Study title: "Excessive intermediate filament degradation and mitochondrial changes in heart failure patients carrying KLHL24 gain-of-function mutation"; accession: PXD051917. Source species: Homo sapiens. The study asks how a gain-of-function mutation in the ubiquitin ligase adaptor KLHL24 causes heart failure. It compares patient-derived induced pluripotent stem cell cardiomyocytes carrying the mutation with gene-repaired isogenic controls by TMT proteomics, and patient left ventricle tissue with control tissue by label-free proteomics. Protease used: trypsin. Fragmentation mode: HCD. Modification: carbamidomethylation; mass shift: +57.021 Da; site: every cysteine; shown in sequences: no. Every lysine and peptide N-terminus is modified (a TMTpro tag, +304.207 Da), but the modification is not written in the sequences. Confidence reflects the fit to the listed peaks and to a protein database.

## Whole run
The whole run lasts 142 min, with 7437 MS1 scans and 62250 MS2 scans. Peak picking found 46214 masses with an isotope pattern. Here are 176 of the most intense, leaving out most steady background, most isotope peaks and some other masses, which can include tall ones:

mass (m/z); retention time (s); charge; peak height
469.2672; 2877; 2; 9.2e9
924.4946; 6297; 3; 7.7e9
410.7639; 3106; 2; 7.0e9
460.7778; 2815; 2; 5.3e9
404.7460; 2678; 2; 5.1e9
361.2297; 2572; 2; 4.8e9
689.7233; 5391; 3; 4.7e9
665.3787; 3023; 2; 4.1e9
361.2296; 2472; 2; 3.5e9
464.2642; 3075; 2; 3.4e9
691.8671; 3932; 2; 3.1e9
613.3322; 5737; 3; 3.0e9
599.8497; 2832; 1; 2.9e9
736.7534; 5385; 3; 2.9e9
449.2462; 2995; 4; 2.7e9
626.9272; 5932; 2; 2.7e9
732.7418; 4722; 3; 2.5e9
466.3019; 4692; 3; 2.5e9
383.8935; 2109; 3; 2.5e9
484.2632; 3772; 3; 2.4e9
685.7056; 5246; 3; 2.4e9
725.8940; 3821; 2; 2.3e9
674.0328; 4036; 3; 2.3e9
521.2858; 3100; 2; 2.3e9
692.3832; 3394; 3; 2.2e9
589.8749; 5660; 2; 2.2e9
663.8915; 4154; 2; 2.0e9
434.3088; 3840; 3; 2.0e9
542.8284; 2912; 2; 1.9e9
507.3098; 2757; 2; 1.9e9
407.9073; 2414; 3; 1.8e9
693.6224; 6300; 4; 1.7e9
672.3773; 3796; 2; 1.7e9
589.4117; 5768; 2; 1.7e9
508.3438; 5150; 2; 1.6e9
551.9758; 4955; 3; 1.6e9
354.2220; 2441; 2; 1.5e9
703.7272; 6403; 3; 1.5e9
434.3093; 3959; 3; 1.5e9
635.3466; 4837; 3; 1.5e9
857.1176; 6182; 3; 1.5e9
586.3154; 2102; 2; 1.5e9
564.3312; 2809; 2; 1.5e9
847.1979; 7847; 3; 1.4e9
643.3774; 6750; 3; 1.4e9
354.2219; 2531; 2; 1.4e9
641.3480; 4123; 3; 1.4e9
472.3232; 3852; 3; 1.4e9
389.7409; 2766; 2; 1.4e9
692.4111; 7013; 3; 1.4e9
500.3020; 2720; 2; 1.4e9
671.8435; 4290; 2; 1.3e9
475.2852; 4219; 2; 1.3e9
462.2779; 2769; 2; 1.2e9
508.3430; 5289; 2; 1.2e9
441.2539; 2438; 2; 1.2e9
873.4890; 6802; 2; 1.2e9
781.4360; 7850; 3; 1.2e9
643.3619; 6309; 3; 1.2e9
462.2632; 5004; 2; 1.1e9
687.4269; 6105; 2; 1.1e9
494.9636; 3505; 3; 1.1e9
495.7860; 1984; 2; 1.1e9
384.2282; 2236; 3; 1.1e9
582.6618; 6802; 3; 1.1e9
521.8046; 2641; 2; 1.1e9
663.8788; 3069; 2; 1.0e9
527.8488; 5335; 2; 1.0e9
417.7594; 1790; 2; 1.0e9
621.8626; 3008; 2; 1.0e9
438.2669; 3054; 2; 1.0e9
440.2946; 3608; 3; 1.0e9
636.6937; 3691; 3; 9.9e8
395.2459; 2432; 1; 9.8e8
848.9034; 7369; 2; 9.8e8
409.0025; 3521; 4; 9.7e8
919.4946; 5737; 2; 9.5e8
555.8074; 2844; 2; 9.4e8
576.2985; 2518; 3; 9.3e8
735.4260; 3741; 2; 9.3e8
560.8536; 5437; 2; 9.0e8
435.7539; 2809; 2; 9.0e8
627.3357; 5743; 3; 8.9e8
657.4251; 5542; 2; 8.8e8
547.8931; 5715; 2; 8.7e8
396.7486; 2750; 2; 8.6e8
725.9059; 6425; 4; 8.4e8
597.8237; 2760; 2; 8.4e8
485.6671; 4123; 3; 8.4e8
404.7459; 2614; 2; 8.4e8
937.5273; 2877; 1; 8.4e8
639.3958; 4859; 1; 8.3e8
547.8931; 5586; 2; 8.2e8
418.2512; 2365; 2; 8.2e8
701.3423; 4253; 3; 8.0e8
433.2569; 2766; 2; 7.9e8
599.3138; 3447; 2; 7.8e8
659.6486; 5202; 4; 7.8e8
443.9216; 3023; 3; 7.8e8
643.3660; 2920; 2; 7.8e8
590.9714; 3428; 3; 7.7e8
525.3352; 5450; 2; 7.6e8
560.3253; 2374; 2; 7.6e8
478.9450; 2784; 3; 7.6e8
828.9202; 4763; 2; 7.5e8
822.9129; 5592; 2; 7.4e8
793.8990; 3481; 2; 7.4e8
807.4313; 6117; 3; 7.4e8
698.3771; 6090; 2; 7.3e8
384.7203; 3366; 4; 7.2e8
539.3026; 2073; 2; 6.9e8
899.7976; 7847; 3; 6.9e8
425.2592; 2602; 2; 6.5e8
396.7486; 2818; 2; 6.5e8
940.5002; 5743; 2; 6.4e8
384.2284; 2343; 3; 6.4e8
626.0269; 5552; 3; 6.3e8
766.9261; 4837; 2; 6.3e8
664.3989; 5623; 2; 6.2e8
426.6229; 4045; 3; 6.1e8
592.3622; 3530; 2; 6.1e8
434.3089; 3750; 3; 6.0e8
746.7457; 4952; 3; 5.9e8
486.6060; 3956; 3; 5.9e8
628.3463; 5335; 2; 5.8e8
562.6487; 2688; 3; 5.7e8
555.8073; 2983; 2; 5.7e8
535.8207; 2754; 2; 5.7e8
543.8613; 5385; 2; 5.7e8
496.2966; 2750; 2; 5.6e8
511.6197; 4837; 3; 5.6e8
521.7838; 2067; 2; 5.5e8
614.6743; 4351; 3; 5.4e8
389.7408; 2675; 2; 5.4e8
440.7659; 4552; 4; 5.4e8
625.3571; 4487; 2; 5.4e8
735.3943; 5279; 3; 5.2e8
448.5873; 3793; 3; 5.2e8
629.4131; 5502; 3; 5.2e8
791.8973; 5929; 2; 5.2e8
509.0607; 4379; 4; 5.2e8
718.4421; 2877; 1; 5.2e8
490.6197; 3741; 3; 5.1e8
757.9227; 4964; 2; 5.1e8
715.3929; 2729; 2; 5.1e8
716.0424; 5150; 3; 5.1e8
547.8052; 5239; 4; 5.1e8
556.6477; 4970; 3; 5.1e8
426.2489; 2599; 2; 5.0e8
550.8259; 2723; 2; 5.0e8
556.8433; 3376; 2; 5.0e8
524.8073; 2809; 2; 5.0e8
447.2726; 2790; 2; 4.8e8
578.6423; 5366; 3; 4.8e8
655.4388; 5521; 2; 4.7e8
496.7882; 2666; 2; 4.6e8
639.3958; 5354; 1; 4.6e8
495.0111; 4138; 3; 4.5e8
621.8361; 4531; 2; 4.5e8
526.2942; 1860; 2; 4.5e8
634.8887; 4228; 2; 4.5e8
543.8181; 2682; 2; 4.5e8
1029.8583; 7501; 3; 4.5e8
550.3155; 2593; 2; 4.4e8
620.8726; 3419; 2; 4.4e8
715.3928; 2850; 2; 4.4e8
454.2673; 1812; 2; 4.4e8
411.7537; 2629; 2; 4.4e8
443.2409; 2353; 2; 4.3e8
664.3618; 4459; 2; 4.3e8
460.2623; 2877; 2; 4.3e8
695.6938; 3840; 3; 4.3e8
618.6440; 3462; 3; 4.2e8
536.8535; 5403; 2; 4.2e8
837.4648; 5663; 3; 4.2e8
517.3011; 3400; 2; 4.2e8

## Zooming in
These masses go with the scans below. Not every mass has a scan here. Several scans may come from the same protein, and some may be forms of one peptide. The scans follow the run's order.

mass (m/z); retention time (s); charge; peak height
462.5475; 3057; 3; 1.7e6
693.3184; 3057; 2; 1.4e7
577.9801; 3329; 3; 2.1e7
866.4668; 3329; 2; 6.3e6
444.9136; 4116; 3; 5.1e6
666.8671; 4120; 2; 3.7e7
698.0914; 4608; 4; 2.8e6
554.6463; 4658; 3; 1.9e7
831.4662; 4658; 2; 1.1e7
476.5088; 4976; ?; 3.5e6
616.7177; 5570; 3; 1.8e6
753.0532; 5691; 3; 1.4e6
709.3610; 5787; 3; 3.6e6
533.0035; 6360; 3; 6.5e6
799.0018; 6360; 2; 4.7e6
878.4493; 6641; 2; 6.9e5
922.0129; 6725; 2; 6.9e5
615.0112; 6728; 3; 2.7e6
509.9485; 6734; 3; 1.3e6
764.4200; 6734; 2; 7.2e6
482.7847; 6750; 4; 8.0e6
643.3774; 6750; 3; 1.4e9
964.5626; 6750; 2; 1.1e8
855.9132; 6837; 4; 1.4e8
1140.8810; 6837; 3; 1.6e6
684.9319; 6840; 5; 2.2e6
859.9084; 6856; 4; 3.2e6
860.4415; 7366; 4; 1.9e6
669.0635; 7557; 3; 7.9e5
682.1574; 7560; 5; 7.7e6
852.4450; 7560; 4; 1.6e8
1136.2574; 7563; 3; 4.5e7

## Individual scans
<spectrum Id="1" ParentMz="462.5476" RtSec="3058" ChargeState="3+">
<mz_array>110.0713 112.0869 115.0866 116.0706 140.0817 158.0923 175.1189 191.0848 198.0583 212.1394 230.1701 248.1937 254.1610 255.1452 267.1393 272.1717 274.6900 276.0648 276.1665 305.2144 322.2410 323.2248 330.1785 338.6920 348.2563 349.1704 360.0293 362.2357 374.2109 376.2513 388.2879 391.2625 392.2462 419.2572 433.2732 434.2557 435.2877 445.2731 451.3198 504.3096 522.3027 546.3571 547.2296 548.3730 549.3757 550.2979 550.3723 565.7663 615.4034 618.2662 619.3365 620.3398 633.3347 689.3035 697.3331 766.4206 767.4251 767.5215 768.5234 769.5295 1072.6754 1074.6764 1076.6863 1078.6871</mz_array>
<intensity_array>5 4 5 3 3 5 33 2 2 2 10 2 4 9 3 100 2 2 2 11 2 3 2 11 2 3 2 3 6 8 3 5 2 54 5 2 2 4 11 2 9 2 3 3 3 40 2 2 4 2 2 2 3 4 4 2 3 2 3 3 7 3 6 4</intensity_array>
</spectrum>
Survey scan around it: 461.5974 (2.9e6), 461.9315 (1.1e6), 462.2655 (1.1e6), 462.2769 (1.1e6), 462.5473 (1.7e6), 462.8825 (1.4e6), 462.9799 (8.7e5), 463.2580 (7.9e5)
Fragment matches: imm(R-NH3) = 112.0869, y1-NH3 = 158.0923, y1 = 175.1189, y2-H2O = 254.1610, y2-NH3 = 255.1452, y2 = 272.1717, internal CD = 276.0648, cleaved tag = 305.2144, a1 = 391.2625, b1 = 419.2572, a2 = 522.3027, y4 = 547.2296, b2 = 550.2979, y5 = 618.2662, b3-CH4SO = 633.3347, y6 = 689.3035, b3 = 697.3331
Match: NMM(ox)AACDPR (0.99)

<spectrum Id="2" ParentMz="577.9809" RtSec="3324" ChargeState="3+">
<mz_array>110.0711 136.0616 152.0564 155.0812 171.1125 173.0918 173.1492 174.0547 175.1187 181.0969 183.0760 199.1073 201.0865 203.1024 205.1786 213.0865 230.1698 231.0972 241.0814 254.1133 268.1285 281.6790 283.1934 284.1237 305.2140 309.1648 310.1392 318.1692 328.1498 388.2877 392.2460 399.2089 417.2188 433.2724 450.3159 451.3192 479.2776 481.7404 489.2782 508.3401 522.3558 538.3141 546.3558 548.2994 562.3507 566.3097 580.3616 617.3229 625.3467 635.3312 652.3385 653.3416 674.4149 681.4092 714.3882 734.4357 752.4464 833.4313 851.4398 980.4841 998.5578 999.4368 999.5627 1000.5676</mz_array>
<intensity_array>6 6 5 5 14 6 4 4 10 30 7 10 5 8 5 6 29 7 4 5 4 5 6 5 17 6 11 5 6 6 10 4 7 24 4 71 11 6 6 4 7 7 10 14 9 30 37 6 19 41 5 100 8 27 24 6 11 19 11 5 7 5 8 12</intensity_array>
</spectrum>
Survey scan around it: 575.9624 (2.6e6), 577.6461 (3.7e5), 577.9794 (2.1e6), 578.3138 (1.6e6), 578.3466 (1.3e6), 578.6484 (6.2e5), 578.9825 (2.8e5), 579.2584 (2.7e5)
Fragment matches: internal AT-H2O = 155.0812, internal PT-CO = 171.1125, internal AT = 173.0918, internal PT-H2O = 181.0969, internal EA-H2O = 183.0760, internal PT = 199.1073, internal EA = 201.0865, internal TE-CO = 203.1024, internal TE-H2O = 213.0865, internal TE = 231.0972, y2-H2O^2 = 281.6790, cleaved tag = 305.2140, internal PTE-H2O = 310.1392, internal PTE = 328.1498, b1 = 392.2460, y1 = 451.3192, b2 = 479.2776, a3 = 538.3141, b3-H2O = 548.2994, y2-H2O = 562.3507, b3 = 566.3097, y2 = 580.3616, a4 = 625.3467, b4-H2O = 635.3312, b4 = 653.3416, y3 = 681.4092, y4-H2O = 734.4357, y4 = 752.4464, b6-H2O = 833.4313, b6 = 851.4398, b7 = 980.4841
Match: SSSSPTEATEK (0.99)

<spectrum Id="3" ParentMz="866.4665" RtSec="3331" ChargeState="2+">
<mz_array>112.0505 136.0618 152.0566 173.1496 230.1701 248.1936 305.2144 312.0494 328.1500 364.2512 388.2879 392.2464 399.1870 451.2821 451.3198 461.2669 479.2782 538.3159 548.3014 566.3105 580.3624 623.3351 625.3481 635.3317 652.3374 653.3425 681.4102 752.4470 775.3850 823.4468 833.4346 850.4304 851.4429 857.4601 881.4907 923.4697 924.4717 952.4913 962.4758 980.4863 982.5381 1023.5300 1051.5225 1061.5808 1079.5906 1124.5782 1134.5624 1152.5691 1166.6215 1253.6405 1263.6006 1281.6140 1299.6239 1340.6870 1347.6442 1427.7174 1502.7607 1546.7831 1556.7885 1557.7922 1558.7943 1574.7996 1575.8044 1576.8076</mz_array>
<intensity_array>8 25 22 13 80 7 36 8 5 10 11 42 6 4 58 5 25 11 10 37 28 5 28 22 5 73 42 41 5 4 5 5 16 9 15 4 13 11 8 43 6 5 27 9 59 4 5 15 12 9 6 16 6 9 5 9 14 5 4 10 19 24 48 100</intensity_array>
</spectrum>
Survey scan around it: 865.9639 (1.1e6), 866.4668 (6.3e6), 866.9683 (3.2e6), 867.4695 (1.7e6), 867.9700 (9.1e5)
Same neutral mass as scan 2, in a different charge state and at about the same time. Recurring here: that scan's b3, b4, b6, b7, y1, y2, y3 and y4.
Fragment matches: cleaved tag = 305.2144, internal PTE = 328.1500, a1 = 364.2512, b1 = 392.2464, internal PTEA = 399.1870, a2 = 451.2821, y1 = 451.3198, b2-H2O = 461.2669, b2 = 479.2782, a3 = 538.3159, b3-H2O = 548.3014, b3 = 566.3105, y2 = 580.3624, a4 = 625.3481, b4-H2O = 635.3317, b4 = 653.3425, y3 = 681.4102, y4 = 752.4470, a6 = 823.4468, b6-H2O = 833.4346, b6 = 851.4429, precursor-H2O^2 = 857.4601, y5 = 881.4907, a7 = 952.4913, b7-H2O = 962.4758, b7 = 980.4863, y6 = 982.5381, a8 = 1023.5300, b8 = 1051.5225, y7-H2O = 1061.5808, y7 = 1079.5906, a9 = 1124.5782, b9-H2O = 1134.5624, b9 = 1152.5691, y8 = 1166.6215, b10-H2O = 1263.6006, b10 = 1281.6140, y10 = 1340.6870
Match: SSSSPTEATEK (0.99)

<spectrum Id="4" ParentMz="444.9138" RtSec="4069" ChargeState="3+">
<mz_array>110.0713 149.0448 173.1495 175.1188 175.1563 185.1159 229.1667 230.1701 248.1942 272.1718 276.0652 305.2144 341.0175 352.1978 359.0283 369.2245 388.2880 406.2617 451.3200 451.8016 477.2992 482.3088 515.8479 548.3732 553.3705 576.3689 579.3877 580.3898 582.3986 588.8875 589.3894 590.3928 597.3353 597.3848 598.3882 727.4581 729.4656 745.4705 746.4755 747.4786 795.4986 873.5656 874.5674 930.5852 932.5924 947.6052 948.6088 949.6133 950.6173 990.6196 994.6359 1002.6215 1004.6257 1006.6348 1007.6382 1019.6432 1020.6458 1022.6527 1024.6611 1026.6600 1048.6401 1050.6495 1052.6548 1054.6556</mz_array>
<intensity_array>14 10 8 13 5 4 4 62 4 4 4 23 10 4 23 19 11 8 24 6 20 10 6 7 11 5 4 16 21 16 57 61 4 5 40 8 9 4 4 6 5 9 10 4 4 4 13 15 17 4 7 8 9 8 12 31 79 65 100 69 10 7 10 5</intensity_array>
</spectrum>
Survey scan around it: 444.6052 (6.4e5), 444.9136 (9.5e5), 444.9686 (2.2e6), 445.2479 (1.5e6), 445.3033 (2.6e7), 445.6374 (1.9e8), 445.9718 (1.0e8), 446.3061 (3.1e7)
Fragment matches: y1 = 175.1188, y3^2 = 185.1159, y2 = 272.1718, cleaved tag = 305.2144, y3-NH3 = 352.1978, y3 = 369.2245, b1 = 406.2617, b2 = 477.2992, y4 = 482.3088, a3 = 548.3732, b3 = 576.3689, y5 = 597.3353
Match: TAVCDIPPR (0.90)

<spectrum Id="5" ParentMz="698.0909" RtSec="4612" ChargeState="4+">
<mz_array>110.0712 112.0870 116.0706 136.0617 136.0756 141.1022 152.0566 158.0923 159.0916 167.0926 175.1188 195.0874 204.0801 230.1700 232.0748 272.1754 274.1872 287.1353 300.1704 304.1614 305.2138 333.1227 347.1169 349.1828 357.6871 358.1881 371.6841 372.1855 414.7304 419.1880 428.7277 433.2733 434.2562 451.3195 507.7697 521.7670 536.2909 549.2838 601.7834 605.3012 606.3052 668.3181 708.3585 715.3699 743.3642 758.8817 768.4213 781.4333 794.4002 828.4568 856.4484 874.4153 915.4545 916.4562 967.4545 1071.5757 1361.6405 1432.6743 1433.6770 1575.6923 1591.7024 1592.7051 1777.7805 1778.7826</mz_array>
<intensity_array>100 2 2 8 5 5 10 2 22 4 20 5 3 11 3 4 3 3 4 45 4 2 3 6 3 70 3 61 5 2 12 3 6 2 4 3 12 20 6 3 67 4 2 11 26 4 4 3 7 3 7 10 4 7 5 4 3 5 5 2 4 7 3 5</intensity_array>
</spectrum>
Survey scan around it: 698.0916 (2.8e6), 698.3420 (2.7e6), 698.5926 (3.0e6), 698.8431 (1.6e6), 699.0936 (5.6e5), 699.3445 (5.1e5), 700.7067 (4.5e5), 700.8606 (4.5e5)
Fragment matches: imm(H) = 110.0712, imm(R-NH3) = 112.0870, imm(Y) = 136.0756, y1-NH3 = 158.0923, imm(W) = 159.0916, internal GH-CO = 167.0926, y1 = 175.1188, internal GH = 195.0874, internal CA-CO = 204.0801, internal CA = 232.0748, internal LW-CO = 272.1754, y2-NH3 = 287.1353, internal LW = 300.1704, y2 = 304.1614, cleaved tag = 305.2138, internal CAT = 333.1227, internal WC = 347.1169, b4^2 = 372.1855, y3 = 419.1880, b5^2 = 428.7277, b1 = 434.2562, b6^2 = 521.7670, y6^2 = 536.2909, b2 = 549.2838, b7^2 = 601.7834, b3 = 606.3052, y9^2 = 708.3585, a4 = 715.3699, b4 = 743.3642, y10^2 = 758.8817, internal DYGK = 768.4213, y11^2 = 794.4002, a5 = 828.4568, b5 = 856.4484, y12^2 = 874.4153, y13^2 = 967.4545, y6 = 1071.5757
Match: EDGHLWCATTQDYGKDER (0.99)

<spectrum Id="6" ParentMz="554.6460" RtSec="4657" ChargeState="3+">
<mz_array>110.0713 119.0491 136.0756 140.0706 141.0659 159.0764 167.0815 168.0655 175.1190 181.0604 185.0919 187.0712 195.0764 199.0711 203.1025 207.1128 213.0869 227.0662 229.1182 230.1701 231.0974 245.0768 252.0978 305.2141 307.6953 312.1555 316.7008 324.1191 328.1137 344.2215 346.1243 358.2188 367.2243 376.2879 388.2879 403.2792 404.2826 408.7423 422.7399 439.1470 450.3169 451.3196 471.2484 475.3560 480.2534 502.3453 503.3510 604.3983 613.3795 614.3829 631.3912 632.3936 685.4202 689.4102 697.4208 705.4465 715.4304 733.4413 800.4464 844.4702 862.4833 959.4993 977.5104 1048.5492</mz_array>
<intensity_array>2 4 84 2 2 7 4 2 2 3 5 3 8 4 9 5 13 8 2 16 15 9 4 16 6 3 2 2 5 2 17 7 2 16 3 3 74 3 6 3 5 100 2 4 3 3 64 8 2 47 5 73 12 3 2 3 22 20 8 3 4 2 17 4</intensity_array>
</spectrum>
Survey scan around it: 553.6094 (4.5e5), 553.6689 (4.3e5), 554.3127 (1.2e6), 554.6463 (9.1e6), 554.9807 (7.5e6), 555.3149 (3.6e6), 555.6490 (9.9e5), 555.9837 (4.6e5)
Fragment matches: imm(Y) = 136.0756, internal DA-CO = 159.0764, internal DA = 187.0712, internal ET-CO = 203.1025, internal ET-H2O = 213.0869, internal ED-H2O = 227.0662, internal VE = 229.1182, internal ET = 231.0974, internal ED = 245.0768, cleaved tag = 305.2141, y2^2 = 307.6953, internal TED-H2O = 328.1137, internal TED = 346.1243, a1 = 376.2879, b1 = 404.2826, y1 = 451.3196, a2 = 475.3560, b2 = 503.3510, a3 = 604.3983, y2 = 614.3829, b3 = 632.3936, y3 = 685.4202, a4 = 705.4465, b4-H2O = 715.4304, b4 = 733.4413, y4 = 800.4464, b5-H2O = 844.4702, b5 = 862.4833, b6-H2O = 959.4993, b6 = 977.5104, b7 = 1048.5492
Match: VVETEDAYK (0.99)

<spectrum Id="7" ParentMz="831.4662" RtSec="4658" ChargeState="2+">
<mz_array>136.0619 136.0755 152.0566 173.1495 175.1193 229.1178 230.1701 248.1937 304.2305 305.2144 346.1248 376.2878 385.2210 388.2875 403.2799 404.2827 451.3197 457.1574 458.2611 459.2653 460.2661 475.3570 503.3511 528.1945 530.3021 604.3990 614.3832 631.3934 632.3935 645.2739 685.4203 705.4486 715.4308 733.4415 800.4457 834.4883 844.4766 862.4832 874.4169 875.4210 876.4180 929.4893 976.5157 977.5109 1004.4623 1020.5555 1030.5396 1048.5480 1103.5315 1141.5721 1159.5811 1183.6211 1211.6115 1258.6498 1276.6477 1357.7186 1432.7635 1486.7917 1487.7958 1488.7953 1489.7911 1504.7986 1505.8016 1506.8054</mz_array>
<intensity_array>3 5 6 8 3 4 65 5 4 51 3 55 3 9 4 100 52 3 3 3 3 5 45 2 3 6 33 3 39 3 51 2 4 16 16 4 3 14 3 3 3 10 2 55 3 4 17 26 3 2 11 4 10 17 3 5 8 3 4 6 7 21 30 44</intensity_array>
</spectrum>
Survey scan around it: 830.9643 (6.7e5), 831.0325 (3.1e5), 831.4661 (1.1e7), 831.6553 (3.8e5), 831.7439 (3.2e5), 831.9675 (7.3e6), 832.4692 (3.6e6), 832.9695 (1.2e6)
Same neutral mass as scan 6, at another charge and at about the same time. Shared peaks include scan 6's b4, b5, b6, b7, y1, y2, y3 and y4.
Fragment matches: imm(Y) = 136.0755, internal VE = 229.1178, cleaved tag = 305.2144, internal TED = 346.1248, a1 = 376.2878, b1 = 404.2827, y1 = 451.3197, a2 = 475.3570, b2 = 503.3511, a3 = 604.3990, y2 = 614.3832, b3 = 632.3935, y3 = 685.4203, a4 = 705.4486, b4-H2O = 715.4308, b4 = 733.4415, y4 = 800.4457, a5 = 834.4883, b5-H2O = 844.4766, b5 = 862.4832, y5 = 929.4893, b6 = 977.5109, a7 = 1020.5555, y6 = 1030.5396, b7 = 1048.5480, y7-H2O = 1141.5721, y7 = 1159.5811, a8 = 1183.6211, b8 = 1211.6115, y8 = 1258.6498
Match: VVETEDAYK (0.99)

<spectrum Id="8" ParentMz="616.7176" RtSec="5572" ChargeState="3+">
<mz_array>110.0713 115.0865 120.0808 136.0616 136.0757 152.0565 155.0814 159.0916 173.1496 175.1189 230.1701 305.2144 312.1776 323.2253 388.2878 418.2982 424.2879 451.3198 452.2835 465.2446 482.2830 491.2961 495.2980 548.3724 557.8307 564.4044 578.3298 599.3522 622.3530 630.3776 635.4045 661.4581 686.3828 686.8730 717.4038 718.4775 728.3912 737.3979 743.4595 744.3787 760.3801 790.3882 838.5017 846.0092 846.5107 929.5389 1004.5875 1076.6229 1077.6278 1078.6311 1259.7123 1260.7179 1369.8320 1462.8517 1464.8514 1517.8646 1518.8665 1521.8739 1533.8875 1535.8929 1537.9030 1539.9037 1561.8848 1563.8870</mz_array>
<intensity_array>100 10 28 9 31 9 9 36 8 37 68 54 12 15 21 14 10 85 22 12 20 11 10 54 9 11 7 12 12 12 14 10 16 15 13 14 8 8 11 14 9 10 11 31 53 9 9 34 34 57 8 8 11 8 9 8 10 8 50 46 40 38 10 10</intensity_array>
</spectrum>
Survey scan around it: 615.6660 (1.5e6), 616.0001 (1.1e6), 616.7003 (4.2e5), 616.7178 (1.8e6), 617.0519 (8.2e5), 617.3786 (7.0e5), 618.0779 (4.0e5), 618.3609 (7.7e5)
Fragment matches: cleaved tag = 305.2144, y1 = 451.3198, b1 = 465.2446, y2 = 564.4044, b2 = 578.3298, y3 = 661.4581, b3-NH3 = 717.4038, y4 = 718.4775
Match: CIRPSVLGPLK (0.90)

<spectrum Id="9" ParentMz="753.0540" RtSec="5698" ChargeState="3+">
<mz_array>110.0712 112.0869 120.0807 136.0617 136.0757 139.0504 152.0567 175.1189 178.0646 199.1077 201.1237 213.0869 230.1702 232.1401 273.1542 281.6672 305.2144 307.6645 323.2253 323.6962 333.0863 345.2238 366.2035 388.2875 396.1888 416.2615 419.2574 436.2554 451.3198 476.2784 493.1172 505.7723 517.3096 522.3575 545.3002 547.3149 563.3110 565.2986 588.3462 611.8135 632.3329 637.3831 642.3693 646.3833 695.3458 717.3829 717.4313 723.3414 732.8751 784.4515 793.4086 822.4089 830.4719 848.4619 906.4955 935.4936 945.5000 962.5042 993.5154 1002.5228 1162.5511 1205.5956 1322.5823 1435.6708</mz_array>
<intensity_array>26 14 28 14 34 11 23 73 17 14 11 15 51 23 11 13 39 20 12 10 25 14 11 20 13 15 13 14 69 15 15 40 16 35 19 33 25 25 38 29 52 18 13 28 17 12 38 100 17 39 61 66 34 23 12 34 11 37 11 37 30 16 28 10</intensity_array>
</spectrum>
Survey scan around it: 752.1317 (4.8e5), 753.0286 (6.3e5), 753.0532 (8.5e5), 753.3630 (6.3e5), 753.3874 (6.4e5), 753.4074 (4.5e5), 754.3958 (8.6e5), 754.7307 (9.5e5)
Fragment matches: imm(R-NH3) = 112.0869, imm(Y) = 136.0757, y1 = 175.1189, cleaved tag = 305.2144, b1 = 436.2554, y9^2 = 505.7723, b2 = 565.2986, y11^2 = 611.8135, y6-NH3 = 642.3693, y13^2 = 732.8751, b4 = 793.4086, b5 = 906.4955, y9-NH3 = 993.5154, y11-NH3 = 1205.5956
Match: MELDLEPDTSYGGTLRR (0.99)

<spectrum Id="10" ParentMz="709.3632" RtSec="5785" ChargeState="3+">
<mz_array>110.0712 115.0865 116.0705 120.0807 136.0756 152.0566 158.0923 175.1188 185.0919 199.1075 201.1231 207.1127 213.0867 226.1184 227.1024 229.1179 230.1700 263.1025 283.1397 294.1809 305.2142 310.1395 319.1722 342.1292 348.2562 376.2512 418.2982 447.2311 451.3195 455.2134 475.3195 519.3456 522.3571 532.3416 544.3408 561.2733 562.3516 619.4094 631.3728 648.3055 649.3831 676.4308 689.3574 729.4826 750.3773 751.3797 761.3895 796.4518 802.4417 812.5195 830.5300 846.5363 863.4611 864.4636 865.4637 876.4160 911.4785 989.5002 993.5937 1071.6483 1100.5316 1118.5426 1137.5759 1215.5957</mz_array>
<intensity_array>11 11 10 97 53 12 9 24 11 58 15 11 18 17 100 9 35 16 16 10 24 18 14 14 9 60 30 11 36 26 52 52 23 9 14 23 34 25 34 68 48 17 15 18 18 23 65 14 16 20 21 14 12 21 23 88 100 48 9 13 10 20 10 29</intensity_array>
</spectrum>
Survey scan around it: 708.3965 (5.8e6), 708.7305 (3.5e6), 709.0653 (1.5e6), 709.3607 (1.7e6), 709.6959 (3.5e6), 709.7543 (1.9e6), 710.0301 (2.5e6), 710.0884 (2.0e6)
Fragment matches: imm(F) = 120.0807, y1-NH3 = 158.0923, y1 = 175.1188, internal DP-CO = 185.0919, internal PE-CO = 199.1075, internal LS = 201.1231, internal DP = 213.0867, internal PE = 227.1024, internal ID = 229.1179, internal FD = 263.1025, cleaved tag = 305.2142, y3 = 319.1722, internal DPE = 342.1292, a1 = 348.2562, b1 = 376.2512, y4 = 447.2311, internal DPEI = 455.2134, b2 = 475.3195, b3-H2O = 544.3408, y5 = 561.2733, b3 = 562.3516, b4-H2O = 631.3728, y6 = 648.3055, b4 = 649.3831, y7 = 761.3895, b5 = 796.4518, y8 = 876.4160, b6 = 911.4785, y9 = 989.5002, y10-H2O = 1100.5316, y10 = 1118.5426, b8 = 1137.5759, y11 = 1215.5957
Match: AVSSFDPEIDLSNQSGR (0.99)

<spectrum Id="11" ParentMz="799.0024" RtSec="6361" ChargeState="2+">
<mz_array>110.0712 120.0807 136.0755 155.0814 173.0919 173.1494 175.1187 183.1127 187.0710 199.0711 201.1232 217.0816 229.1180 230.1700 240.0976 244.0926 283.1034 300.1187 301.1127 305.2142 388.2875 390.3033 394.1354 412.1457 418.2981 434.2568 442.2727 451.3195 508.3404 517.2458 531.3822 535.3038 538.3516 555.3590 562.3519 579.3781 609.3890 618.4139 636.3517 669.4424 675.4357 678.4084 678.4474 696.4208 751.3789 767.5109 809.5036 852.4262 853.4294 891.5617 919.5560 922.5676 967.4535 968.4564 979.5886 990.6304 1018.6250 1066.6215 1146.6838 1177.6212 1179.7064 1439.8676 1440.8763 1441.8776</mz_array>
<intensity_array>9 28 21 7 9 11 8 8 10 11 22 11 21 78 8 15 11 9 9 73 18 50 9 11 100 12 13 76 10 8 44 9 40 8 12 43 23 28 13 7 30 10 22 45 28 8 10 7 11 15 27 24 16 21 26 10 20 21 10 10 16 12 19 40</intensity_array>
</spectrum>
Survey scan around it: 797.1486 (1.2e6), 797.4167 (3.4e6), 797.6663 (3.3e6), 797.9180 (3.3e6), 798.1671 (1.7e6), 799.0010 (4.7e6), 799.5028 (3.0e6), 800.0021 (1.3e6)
Fragment matches: imm(F) = 120.0807, internal GP = 155.0814, internal LS-H2O = 183.1127, internal LS = 201.1232, cleaved tag = 305.2142, a1 = 390.3033, b1 = 418.2981, y1 = 451.3195, b2 = 531.3822, y2-NH3 = 562.3519, y2 = 579.3781, b3 = 618.4139, b4 = 675.4357, y3 = 678.4474, a6 = 891.5617, b6 = 919.5560, y5 = 922.5676, y6 = 979.5886, a7 = 990.6304, b7 = 1018.6250, y7 = 1066.6215, b8 = 1146.6838, y8 = 1179.7064
Match: ILSGPFVQK (0.99)

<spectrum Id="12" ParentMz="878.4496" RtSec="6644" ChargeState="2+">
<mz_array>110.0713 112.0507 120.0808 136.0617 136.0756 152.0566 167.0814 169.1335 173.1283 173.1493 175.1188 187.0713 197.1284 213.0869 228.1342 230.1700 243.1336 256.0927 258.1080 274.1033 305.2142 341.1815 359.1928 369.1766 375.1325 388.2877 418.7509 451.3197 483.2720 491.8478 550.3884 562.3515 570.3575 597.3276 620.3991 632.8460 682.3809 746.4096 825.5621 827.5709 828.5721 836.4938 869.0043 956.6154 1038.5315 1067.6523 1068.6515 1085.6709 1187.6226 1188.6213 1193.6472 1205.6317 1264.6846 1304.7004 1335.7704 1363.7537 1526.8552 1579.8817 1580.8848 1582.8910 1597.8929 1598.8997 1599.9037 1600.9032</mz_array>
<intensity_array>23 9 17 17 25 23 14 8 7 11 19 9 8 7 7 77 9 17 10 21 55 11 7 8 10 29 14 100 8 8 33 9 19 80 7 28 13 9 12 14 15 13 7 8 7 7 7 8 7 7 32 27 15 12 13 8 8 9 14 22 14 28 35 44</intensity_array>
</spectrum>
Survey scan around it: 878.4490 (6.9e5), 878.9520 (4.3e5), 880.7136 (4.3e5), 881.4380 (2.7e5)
Fragment matches: imm(F) = 120.0808, cleaved tag = 305.2142, y3-H2O = 375.1325, b7^2 = 597.3276, b8^2 = 632.8460, b9^2 = 682.3809, b10^2 = 746.4096, b4 = 836.4938, b7 = 1193.6472, b8 = 1264.6846, b9 = 1363.7537
Match: RFLDELDAVQMD (0.90)

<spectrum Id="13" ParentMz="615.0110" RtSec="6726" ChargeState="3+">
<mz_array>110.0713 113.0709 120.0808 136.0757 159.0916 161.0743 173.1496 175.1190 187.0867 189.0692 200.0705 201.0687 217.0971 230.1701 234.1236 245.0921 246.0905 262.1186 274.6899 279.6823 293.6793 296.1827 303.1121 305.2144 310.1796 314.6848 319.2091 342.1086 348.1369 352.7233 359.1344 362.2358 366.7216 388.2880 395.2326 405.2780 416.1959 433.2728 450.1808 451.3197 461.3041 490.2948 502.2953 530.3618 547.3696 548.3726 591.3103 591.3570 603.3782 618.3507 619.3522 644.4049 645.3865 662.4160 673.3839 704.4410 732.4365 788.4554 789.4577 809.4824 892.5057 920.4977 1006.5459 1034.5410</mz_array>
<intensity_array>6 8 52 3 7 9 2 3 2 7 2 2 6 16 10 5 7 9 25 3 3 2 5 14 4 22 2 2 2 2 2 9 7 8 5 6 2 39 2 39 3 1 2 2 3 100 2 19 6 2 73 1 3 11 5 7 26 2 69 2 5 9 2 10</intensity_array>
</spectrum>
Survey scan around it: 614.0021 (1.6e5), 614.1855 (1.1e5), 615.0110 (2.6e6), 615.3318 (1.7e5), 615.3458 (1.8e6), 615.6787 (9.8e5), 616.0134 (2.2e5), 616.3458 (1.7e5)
Fragment matches: imm(F) = 120.0808, imm(W) = 159.0916, internal GM-CO = 161.0743, internal GM = 189.0692, internal NF-CO = 234.1236, internal MN = 246.0905, internal NF = 262.1186, y2^2 = 274.6899, internal GMN = 303.1121, cleaved tag = 305.2144, b1 = 362.2358, a2 = 405.2780, internal LGMN = 416.1959, b2 = 433.2728, internal GMNF = 450.1808, y1 = 451.3197, y2-H2O = 530.3618, y2 = 548.3726, a3 = 591.3570, b3 = 619.3522, y3-H2O = 644.4049, y3-NH3 = 645.3865, y3 = 662.4160, a4 = 704.4410, b4 = 732.4365, b5 = 789.4577, y4 = 809.4824, a6 = 892.5057, b6 = 920.4977, a7 = 1006.5459, b7 = 1034.5410
Match: GAWLGMNFNPK (0.99)

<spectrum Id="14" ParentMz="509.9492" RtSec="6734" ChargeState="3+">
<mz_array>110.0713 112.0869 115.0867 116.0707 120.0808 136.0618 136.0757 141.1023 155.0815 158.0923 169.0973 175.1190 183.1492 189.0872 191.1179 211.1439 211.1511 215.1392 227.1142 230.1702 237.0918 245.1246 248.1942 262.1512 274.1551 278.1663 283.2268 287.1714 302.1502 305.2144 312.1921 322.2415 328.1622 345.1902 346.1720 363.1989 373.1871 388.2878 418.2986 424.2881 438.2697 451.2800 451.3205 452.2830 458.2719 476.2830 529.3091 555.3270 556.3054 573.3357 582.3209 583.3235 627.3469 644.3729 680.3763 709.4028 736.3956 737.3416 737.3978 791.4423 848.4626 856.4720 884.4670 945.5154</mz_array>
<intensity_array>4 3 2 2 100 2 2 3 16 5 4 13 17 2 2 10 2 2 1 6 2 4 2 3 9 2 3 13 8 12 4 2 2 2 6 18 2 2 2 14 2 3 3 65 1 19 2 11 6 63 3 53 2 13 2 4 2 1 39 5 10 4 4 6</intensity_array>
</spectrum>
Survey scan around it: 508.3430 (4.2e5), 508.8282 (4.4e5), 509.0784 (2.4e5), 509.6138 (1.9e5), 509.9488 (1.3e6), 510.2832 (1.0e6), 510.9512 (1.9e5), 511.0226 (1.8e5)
Fragment matches: imm(R-NH3) = 112.0869, imm(F) = 120.0808, internal AP-CO = 141.1023, internal PG = 155.0815, y1-NH3 = 158.0923, internal AP = 169.0973, y1 = 175.1190, internal PL-CO = 183.1492, internal TS = 189.0872, internal PL = 211.1439, internal LT = 215.1392, y2-NH3 = 245.1246, y2 = 262.1512, y5-H2O^2 = 278.1663, y5^2 = 287.1714, internal PGF = 302.1502, cleaved tag = 305.2144, internal PLT = 312.1921, y3-H2O = 345.1902, y3-NH3 = 346.1720, y3 = 363.1989, internal PGFA = 373.1871, a1 = 424.2881, b1 = 452.2830, y4-H2O = 458.2719, y4 = 476.2830, a2 = 555.3270, y5-NH3 = 556.3054, y5 = 573.3357, b2 = 583.3235, y6-NH3 = 627.3469, y6 = 644.3729, b3 = 680.3763, a4 = 709.4028, b4 = 737.3978, y7 = 791.4423, y8 = 848.4626, a5 = 856.4720, b5 = 884.4670, y9 = 945.5154
Match: FMPGFAPLTSR (0.99)

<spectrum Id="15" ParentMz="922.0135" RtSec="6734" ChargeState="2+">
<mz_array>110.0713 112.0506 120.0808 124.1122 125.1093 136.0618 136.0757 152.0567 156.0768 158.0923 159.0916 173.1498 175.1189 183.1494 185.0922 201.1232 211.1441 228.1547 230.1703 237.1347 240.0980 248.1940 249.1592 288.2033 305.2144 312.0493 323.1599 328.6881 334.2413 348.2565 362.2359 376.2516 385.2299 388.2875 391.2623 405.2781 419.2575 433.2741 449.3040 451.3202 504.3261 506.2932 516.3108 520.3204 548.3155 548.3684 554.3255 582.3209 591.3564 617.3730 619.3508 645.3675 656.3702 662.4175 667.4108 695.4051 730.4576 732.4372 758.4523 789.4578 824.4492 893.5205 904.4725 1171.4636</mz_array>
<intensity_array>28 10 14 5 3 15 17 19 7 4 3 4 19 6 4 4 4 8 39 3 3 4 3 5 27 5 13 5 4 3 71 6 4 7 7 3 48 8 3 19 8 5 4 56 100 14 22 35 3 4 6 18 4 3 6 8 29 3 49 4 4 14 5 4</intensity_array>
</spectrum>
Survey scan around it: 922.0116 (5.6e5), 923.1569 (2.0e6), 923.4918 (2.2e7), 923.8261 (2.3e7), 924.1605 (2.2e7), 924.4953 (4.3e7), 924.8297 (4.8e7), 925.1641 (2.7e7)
The same neutral mass as scan 13, at another charge and at about the same time. The peaks in common include that scan's b1, b2, b3, b4, b5, y1, y2 and y3.
Fragment matches: imm(F) = 120.0808, imm(W) = 159.0916, cleaved tag = 305.2144, a1 = 334.2413, b1 = 362.2359, a2 = 405.2781, b2 = 433.2741, y1 = 451.3202, y2 = 548.3684, a3 = 591.3564, b3 = 619.3508, y3 = 662.4175, b4 = 732.4372, b5 = 789.4578
Match: GAWLGMNFNPK (0.99)

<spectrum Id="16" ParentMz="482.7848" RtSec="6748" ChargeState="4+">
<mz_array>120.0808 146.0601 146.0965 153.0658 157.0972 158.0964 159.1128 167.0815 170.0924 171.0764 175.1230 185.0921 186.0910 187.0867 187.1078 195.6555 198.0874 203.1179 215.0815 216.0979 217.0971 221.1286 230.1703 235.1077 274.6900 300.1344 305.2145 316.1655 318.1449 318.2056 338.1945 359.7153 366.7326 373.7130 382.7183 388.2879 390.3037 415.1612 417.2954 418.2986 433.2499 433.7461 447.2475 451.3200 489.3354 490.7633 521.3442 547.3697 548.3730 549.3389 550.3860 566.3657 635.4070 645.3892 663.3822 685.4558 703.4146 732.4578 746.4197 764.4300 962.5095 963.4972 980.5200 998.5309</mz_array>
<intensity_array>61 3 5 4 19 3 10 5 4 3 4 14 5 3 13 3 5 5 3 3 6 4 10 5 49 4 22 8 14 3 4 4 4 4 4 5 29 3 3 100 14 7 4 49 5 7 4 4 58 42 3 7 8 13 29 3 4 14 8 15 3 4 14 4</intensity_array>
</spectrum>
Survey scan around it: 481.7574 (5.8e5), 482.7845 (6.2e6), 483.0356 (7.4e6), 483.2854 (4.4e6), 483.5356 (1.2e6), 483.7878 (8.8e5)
Fragment matches: imm(F) = 120.0808, internal PS-CO = 157.0972, internal SV-CO = 159.1128, internal PS-H2O = 167.0815, internal PS = 185.0921, internal SV = 187.1078, internal NT-H2O = 198.0874, internal NT = 216.0979, internal FS-H2O = 217.0971, internal FS = 235.1077, y2^2 = 274.6900, cleaved tag = 305.2145, y3^2 = 318.2056, y4^2 = 366.7326, a1 = 390.3037, b1 = 418.2986, y1 = 451.3200, a2 = 521.3442, y2 = 548.3730, b2 = 549.3389, y3 = 635.4070, b3 = 663.3822, y4 = 732.4578, b4-H2O = 746.4197, b4 = 764.4300, b6-H2O = 980.5200, b6 = 998.5309
Match: IMNTFSVVPSPK (0.99)

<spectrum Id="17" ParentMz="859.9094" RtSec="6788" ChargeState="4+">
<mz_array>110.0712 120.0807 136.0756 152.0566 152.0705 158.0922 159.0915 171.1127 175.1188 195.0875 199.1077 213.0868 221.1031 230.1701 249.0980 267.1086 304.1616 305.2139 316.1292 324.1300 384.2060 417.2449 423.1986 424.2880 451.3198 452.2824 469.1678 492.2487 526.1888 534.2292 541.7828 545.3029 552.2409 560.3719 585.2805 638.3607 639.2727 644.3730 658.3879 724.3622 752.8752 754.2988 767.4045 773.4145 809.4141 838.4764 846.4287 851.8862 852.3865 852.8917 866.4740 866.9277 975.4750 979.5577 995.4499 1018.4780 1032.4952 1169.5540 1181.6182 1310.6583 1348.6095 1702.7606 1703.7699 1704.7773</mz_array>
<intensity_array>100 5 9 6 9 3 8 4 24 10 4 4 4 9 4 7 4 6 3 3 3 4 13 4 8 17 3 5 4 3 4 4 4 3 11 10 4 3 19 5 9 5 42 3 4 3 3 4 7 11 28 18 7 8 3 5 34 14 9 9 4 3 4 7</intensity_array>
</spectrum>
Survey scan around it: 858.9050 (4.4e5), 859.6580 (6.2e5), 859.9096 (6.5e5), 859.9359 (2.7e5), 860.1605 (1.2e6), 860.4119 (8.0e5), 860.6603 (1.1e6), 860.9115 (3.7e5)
Fragment matches: no ion series assigned
Match: no reliable match

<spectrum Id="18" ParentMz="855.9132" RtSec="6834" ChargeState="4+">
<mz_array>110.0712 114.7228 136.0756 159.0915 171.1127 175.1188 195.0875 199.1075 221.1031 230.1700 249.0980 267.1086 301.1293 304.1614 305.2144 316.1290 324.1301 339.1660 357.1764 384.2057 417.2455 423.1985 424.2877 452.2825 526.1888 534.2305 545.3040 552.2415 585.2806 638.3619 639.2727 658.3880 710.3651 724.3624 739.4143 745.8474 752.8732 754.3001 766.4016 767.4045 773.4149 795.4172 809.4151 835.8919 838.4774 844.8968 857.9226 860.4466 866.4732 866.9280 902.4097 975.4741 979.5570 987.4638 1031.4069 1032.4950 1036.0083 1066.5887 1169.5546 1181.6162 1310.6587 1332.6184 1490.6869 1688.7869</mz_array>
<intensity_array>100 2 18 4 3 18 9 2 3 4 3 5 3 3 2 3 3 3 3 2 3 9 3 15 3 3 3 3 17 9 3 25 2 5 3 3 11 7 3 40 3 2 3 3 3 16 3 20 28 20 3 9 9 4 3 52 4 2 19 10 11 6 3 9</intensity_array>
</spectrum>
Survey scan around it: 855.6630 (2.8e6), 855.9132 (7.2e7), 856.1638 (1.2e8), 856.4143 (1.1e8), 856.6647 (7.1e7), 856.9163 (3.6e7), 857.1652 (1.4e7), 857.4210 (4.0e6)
Fragment matches: imm(H) = 110.0712, imm(Y) = 136.0756, imm(W) = 159.0915, internal GI = 171.1127, y1 = 175.1188, internal HG = 195.0875, internal PT = 199.1075, internal EH-H2O = 249.0980, internal EH = 267.1086, internal YH = 301.1293, y2 = 304.1614, cleaved tag = 305.2144, internal WE = 316.1290, internal EHG = 324.1301, internal DLQ = 357.1764, y3 = 417.2455, internal HGID = 423.1985, a1 = 424.2877, b1 = 452.2825, y4 = 545.3040, y10^2 = 585.2806, b2 = 638.3619, y5 = 658.3880, b9^2 = 724.3624, a3 = 739.4143, y13^2 = 745.8474, b10^2 = 752.8732, b3 = 767.4045, y6 = 773.4149, b11^2 = 809.4151, y15-H2O^2 = 835.8919, a4 = 838.4774, y15^2 = 844.8968, b12-H2O^2 = 857.9226, y7 = 860.4466, b4 = 866.4732, b12^2 = 866.9280, y16^2 = 902.4097, y8 = 975.4741, b5 = 979.5570, y18^2 = 987.4638, y9 = 1032.4950, b16-H2O^2 = 1036.0083, b6 = 1066.5887, y10 = 1169.5546, b7 = 1181.6162, b8 = 1310.6587, y11 = 1332.6184, y13 = 1490.6869, y15 = 1688.7869
Match: FWEVISDEHGIDPTGTYHGDSDLQLER (0.99)

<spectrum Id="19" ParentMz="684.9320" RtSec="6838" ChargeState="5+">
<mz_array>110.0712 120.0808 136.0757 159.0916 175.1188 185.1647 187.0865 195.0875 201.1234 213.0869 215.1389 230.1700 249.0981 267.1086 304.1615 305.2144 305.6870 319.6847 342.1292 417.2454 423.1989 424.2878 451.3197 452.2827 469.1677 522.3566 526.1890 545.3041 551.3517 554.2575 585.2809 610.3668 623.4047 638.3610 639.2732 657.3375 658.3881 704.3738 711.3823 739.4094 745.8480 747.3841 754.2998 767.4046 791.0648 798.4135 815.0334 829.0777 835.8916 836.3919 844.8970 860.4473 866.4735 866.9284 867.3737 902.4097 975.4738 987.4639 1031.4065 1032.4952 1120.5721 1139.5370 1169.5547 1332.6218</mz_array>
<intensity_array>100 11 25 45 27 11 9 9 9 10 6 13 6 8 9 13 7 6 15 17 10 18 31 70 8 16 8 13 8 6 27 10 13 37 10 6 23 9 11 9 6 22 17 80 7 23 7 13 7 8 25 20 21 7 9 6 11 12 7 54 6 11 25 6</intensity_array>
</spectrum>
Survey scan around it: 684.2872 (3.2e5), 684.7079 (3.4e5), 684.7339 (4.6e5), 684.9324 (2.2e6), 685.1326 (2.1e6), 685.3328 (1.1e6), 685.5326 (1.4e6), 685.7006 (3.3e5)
The same neutral mass as scan 18, at another charge and at about the same time. The peaks in common include scan 18's y9, y10, y10^2, y11, y13^2, y15^2, y16^2 and y18^2.
Fragment matches: imm(H) = 110.0712, imm(F) = 120.0808, imm(Y) = 136.0757, imm(W) = 159.0916, y1 = 175.1188, internal HG = 195.0875, internal IS = 201.1234, internal DP = 213.0869, internal EH-H2O = 249.0981, internal EH = 267.1086, y2 = 304.1615, cleaved tag = 305.2144, y3 = 417.2454, internal HGID = 423.1989, a1 = 424.2878, b1 = 452.2827, internal SDEH = 469.1677, y4 = 545.3041, y10^2 = 585.2809, a2 = 610.3668, b2 = 638.3610, y5 = 658.3881, a3 = 739.4094, y13^2 = 745.8480, b3 = 767.4046, y15-H2O^2 = 835.8916, y15-NH3^2 = 836.3919, y15^2 = 844.8970, y7 = 860.4473, b4 = 866.4735, b12^2 = 866.9284, y16^2 = 902.4097, y8 = 975.4738, y18^2 = 987.4639, y9 = 1032.4952, y10 = 1169.5547, y11 = 1332.6218
Match: FWEVISDEHGIDPTGTYHGDSDLQLER (0.99)

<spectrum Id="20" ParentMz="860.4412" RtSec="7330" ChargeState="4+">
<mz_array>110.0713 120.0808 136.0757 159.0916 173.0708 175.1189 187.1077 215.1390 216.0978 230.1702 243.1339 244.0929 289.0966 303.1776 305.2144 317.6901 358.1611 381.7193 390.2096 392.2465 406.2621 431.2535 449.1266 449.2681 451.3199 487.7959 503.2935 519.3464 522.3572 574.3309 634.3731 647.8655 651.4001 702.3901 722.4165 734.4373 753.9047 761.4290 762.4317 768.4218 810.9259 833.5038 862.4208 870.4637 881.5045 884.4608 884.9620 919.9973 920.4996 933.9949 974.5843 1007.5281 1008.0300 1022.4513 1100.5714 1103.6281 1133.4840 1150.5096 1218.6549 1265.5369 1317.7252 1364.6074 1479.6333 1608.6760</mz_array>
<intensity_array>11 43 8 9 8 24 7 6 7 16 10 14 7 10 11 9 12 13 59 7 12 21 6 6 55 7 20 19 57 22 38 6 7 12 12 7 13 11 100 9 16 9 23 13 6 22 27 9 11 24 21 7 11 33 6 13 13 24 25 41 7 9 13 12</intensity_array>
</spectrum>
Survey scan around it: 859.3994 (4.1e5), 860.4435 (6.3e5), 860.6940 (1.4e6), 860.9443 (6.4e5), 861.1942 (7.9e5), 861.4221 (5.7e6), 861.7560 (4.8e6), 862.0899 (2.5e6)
Fragment matches: imm(F) = 120.0808, imm(W) = 159.0916, internal SGA = 216.0978, cleaved tag = 305.2144, b1 = 392.2465, b2-H2O = 431.2535, b2 = 449.2681, y1 = 451.3199, y2 = 522.3572, b9^2 = 647.8655, y3-H2O = 722.4165, b11^2 = 753.9047, b12^2 = 810.9259, b13^2 = 884.4608, b13^2+i = 884.9620, b14^2 = 933.9949, b15^2 = 1007.5281, b15^2+i = 1008.0300
Match: SGPFGQIFRPDNFVFGQSGAGNNW(diox)AK (0.35)

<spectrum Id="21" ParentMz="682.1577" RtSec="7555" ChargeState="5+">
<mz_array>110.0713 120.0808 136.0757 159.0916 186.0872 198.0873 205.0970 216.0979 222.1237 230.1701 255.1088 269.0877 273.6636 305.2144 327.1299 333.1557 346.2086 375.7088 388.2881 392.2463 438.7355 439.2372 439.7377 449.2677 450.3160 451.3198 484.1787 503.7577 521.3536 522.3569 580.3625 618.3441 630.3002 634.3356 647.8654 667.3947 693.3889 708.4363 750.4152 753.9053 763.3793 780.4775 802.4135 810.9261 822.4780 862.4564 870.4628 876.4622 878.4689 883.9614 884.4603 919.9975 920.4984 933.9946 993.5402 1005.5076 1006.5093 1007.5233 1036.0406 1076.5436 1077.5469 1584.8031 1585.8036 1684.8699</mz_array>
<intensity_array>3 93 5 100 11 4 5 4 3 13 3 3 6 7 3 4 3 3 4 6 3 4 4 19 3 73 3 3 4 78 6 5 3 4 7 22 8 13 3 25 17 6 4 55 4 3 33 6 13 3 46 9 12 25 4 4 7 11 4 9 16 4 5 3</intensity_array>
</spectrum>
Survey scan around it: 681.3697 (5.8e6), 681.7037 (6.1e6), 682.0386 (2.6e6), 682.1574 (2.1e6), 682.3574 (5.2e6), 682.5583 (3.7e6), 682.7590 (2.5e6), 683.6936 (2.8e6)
Fragment matches: imm(F) = 120.0808, imm(W) = 159.0916, internal GQ = 186.0872, internal QS-H2O = 198.0873, internal FG = 205.0970, internal QS = 216.0979, cleaved tag = 305.2144, internal PDN = 327.1299, internal FGQ = 333.1557, y3-NH3^2 = 346.2086, b1 = 392.2463, b2 = 449.2677, y1 = 451.3198, y2 = 522.3569, b9^2 = 647.8654, b4 = 693.3889, y3 = 708.4363, b5 = 750.4152, b11^2 = 753.9053, b12-NH3^2 = 802.4135, b12^2 = 810.9261, y4 = 822.4780, b6 = 878.4689, b13^2 = 884.4603, b14^2 = 933.9946, y6 = 993.5402, b15^2 = 1007.5233, b16^2 = 1036.0406
Match: SGPFGQIFRPDNFVFGQSGAGNNWAK (0.99)
Apparently also in the isolation window: DVDEIEAWISEK, 3+, precursor 681.37. Ions: y2 = 580.3625, b3 = 634.3356, y3 = 667.3947, b4 = 763.3793, y4 = 780.4775, b5 = 876.4622, b6 = 1005.5076, b7 = 1076.5436

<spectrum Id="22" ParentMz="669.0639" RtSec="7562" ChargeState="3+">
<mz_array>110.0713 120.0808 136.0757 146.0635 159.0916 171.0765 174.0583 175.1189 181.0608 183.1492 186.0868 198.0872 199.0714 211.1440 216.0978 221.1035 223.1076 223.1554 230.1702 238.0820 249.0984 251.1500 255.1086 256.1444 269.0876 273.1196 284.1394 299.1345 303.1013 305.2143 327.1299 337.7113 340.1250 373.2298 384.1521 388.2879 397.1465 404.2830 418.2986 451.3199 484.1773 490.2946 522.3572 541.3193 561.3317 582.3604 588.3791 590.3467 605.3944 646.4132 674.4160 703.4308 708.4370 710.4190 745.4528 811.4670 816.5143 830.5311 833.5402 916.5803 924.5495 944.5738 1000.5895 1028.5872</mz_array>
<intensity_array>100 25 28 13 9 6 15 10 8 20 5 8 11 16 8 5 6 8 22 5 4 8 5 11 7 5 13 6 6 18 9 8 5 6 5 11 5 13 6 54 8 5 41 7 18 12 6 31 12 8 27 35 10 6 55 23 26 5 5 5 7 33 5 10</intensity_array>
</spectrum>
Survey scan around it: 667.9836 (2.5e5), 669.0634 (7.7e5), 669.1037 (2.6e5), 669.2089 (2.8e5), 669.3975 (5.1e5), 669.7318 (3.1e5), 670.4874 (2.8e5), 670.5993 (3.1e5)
Fragment matches: imm(H) = 110.0713, cleaved tag = 305.2143, b1 = 404.2830, y1 = 451.3199, b7^2 = 541.3193, y2 = 582.3604, b3 = 590.3467, b4 = 703.4308, y3 = 710.4190, y4 = 811.4670, b5 = 816.5143, a6 = 916.5803, y5 = 924.5495, b6 = 944.5738
Match: VADLLQHITQMK (0.99)

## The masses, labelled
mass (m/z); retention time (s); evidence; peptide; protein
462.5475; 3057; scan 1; NMM(ox)AACDPR; TUBB4B (or a close relative)
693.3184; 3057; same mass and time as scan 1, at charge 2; NMM(ox)AACDPR; TUBB4B (or a close relative)
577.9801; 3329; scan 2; SSSSPTEATEK; MRC2
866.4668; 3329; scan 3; SSSSPTEATEK; MRC2
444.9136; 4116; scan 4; TAVCDIPPR; TUBB4B (or a close relative)
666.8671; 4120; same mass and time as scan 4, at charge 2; TAVCDIPPR; TUBB4B (or a close relative)
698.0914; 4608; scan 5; EDGHLWCATTQDYGKDER; MRC2
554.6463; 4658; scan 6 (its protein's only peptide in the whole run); VVETEDAYK; RAB35 (rests on one peptide)
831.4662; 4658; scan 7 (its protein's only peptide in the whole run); VVETEDAYK; RAB35 (rests on one peptide)
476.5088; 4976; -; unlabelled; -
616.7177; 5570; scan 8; CIRPSVLGPLK; PABIR2 (or a close relative)
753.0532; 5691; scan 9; MELDLEPDTSYGGTLRR; PABIR2
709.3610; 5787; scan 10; AVSSFDPEIDLSNQSGR; PTPRM
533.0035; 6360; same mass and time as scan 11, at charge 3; ILSGPFVQK; GART
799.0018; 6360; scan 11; ILSGPFVQK; GART
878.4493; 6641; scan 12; RFLDELDAVQMD; POLR1C
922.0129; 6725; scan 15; GAWLGMNFNPK; MRC2
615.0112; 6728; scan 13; GAWLGMNFNPK; MRC2
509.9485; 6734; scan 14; FMPGFAPLTSR; TUBB4B (or a close relative)
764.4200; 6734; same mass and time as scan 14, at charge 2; FMPGFAPLTSR; TUBB4B (or a close relative)
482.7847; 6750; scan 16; IMNTFSVVPSPK; TUBB4B (or a close relative)
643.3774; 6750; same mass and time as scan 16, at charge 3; IMNTFSVVPSPK; TUBB4B (or a close relative)
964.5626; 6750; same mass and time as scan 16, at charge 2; IMNTFSVVPSPK; TUBB4B (or a close relative)
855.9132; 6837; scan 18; FWEVISDEHGIDPTGTYHGDSDLQLER; TUBB4B (or a close relative)
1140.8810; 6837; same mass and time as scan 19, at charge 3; FWEVISDEHGIDPTGTYHGDSDLQLER; TUBB4B (or a close relative)
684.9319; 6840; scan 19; FWEVISDEHGIDPTGTYHGDSDLQLER; TUBB4B (or a close relative)
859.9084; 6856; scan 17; unlabelled; -
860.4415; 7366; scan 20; SGPFGQIFRPDNFVFGQSGAGNNW(diox)AK (only a guess); TUBB4B (or a close relative), if the peptide is right
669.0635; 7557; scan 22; VADLLQHITQMK; PTPRM (or a close relative)
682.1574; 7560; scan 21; SGPFGQIFRPDNFVFGQSGAGNNWAK; TUBB4B (or a close relative)
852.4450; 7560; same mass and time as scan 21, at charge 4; SGPFGQIFRPDNFVFGQSGAGNNWAK; TUBB4B (or a close relative)
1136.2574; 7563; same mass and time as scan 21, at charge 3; SGPFGQIFRPDNFVFGQSGAGNNWAK; TUBB4B (or a close relative)

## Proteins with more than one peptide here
- Scans 1, 4, 14, 16, 18, 19 and 21: 6 peptides of Tubulin beta-4B chain (TUBB4B, P68371). These scans cover residues 20-46, 78-103, 163-174, 266-276, 298-306 and 351-359 of its 445 residues. Each could also come from a close relative. Scan 20 may belong here too.
- Scans 2, 3, 5, 13 and 15: 3 peptides of C-type mannose receptor 2 (MRC2, Q9UBG0). These scans cover residues 207-224, 1327-1337 and 1455-1465 of its 1479 residues.
- Scans 8 and 9: 2 peptides of PABIR family member 2 (PABIR2, Q7Z309). These scans cover residues 6-22 and 155-165 of its 247 residues. 1 of the peptides could also come from a close relative.
- Scans 10 and 22: 2 peptides of Receptor-type tyrosine-protein phosphatase mu (PTPRM, P28827). These scans cover residues 522-538 and 882-893 of its 1452 residues. 1 of the peptides could also come from a close relative.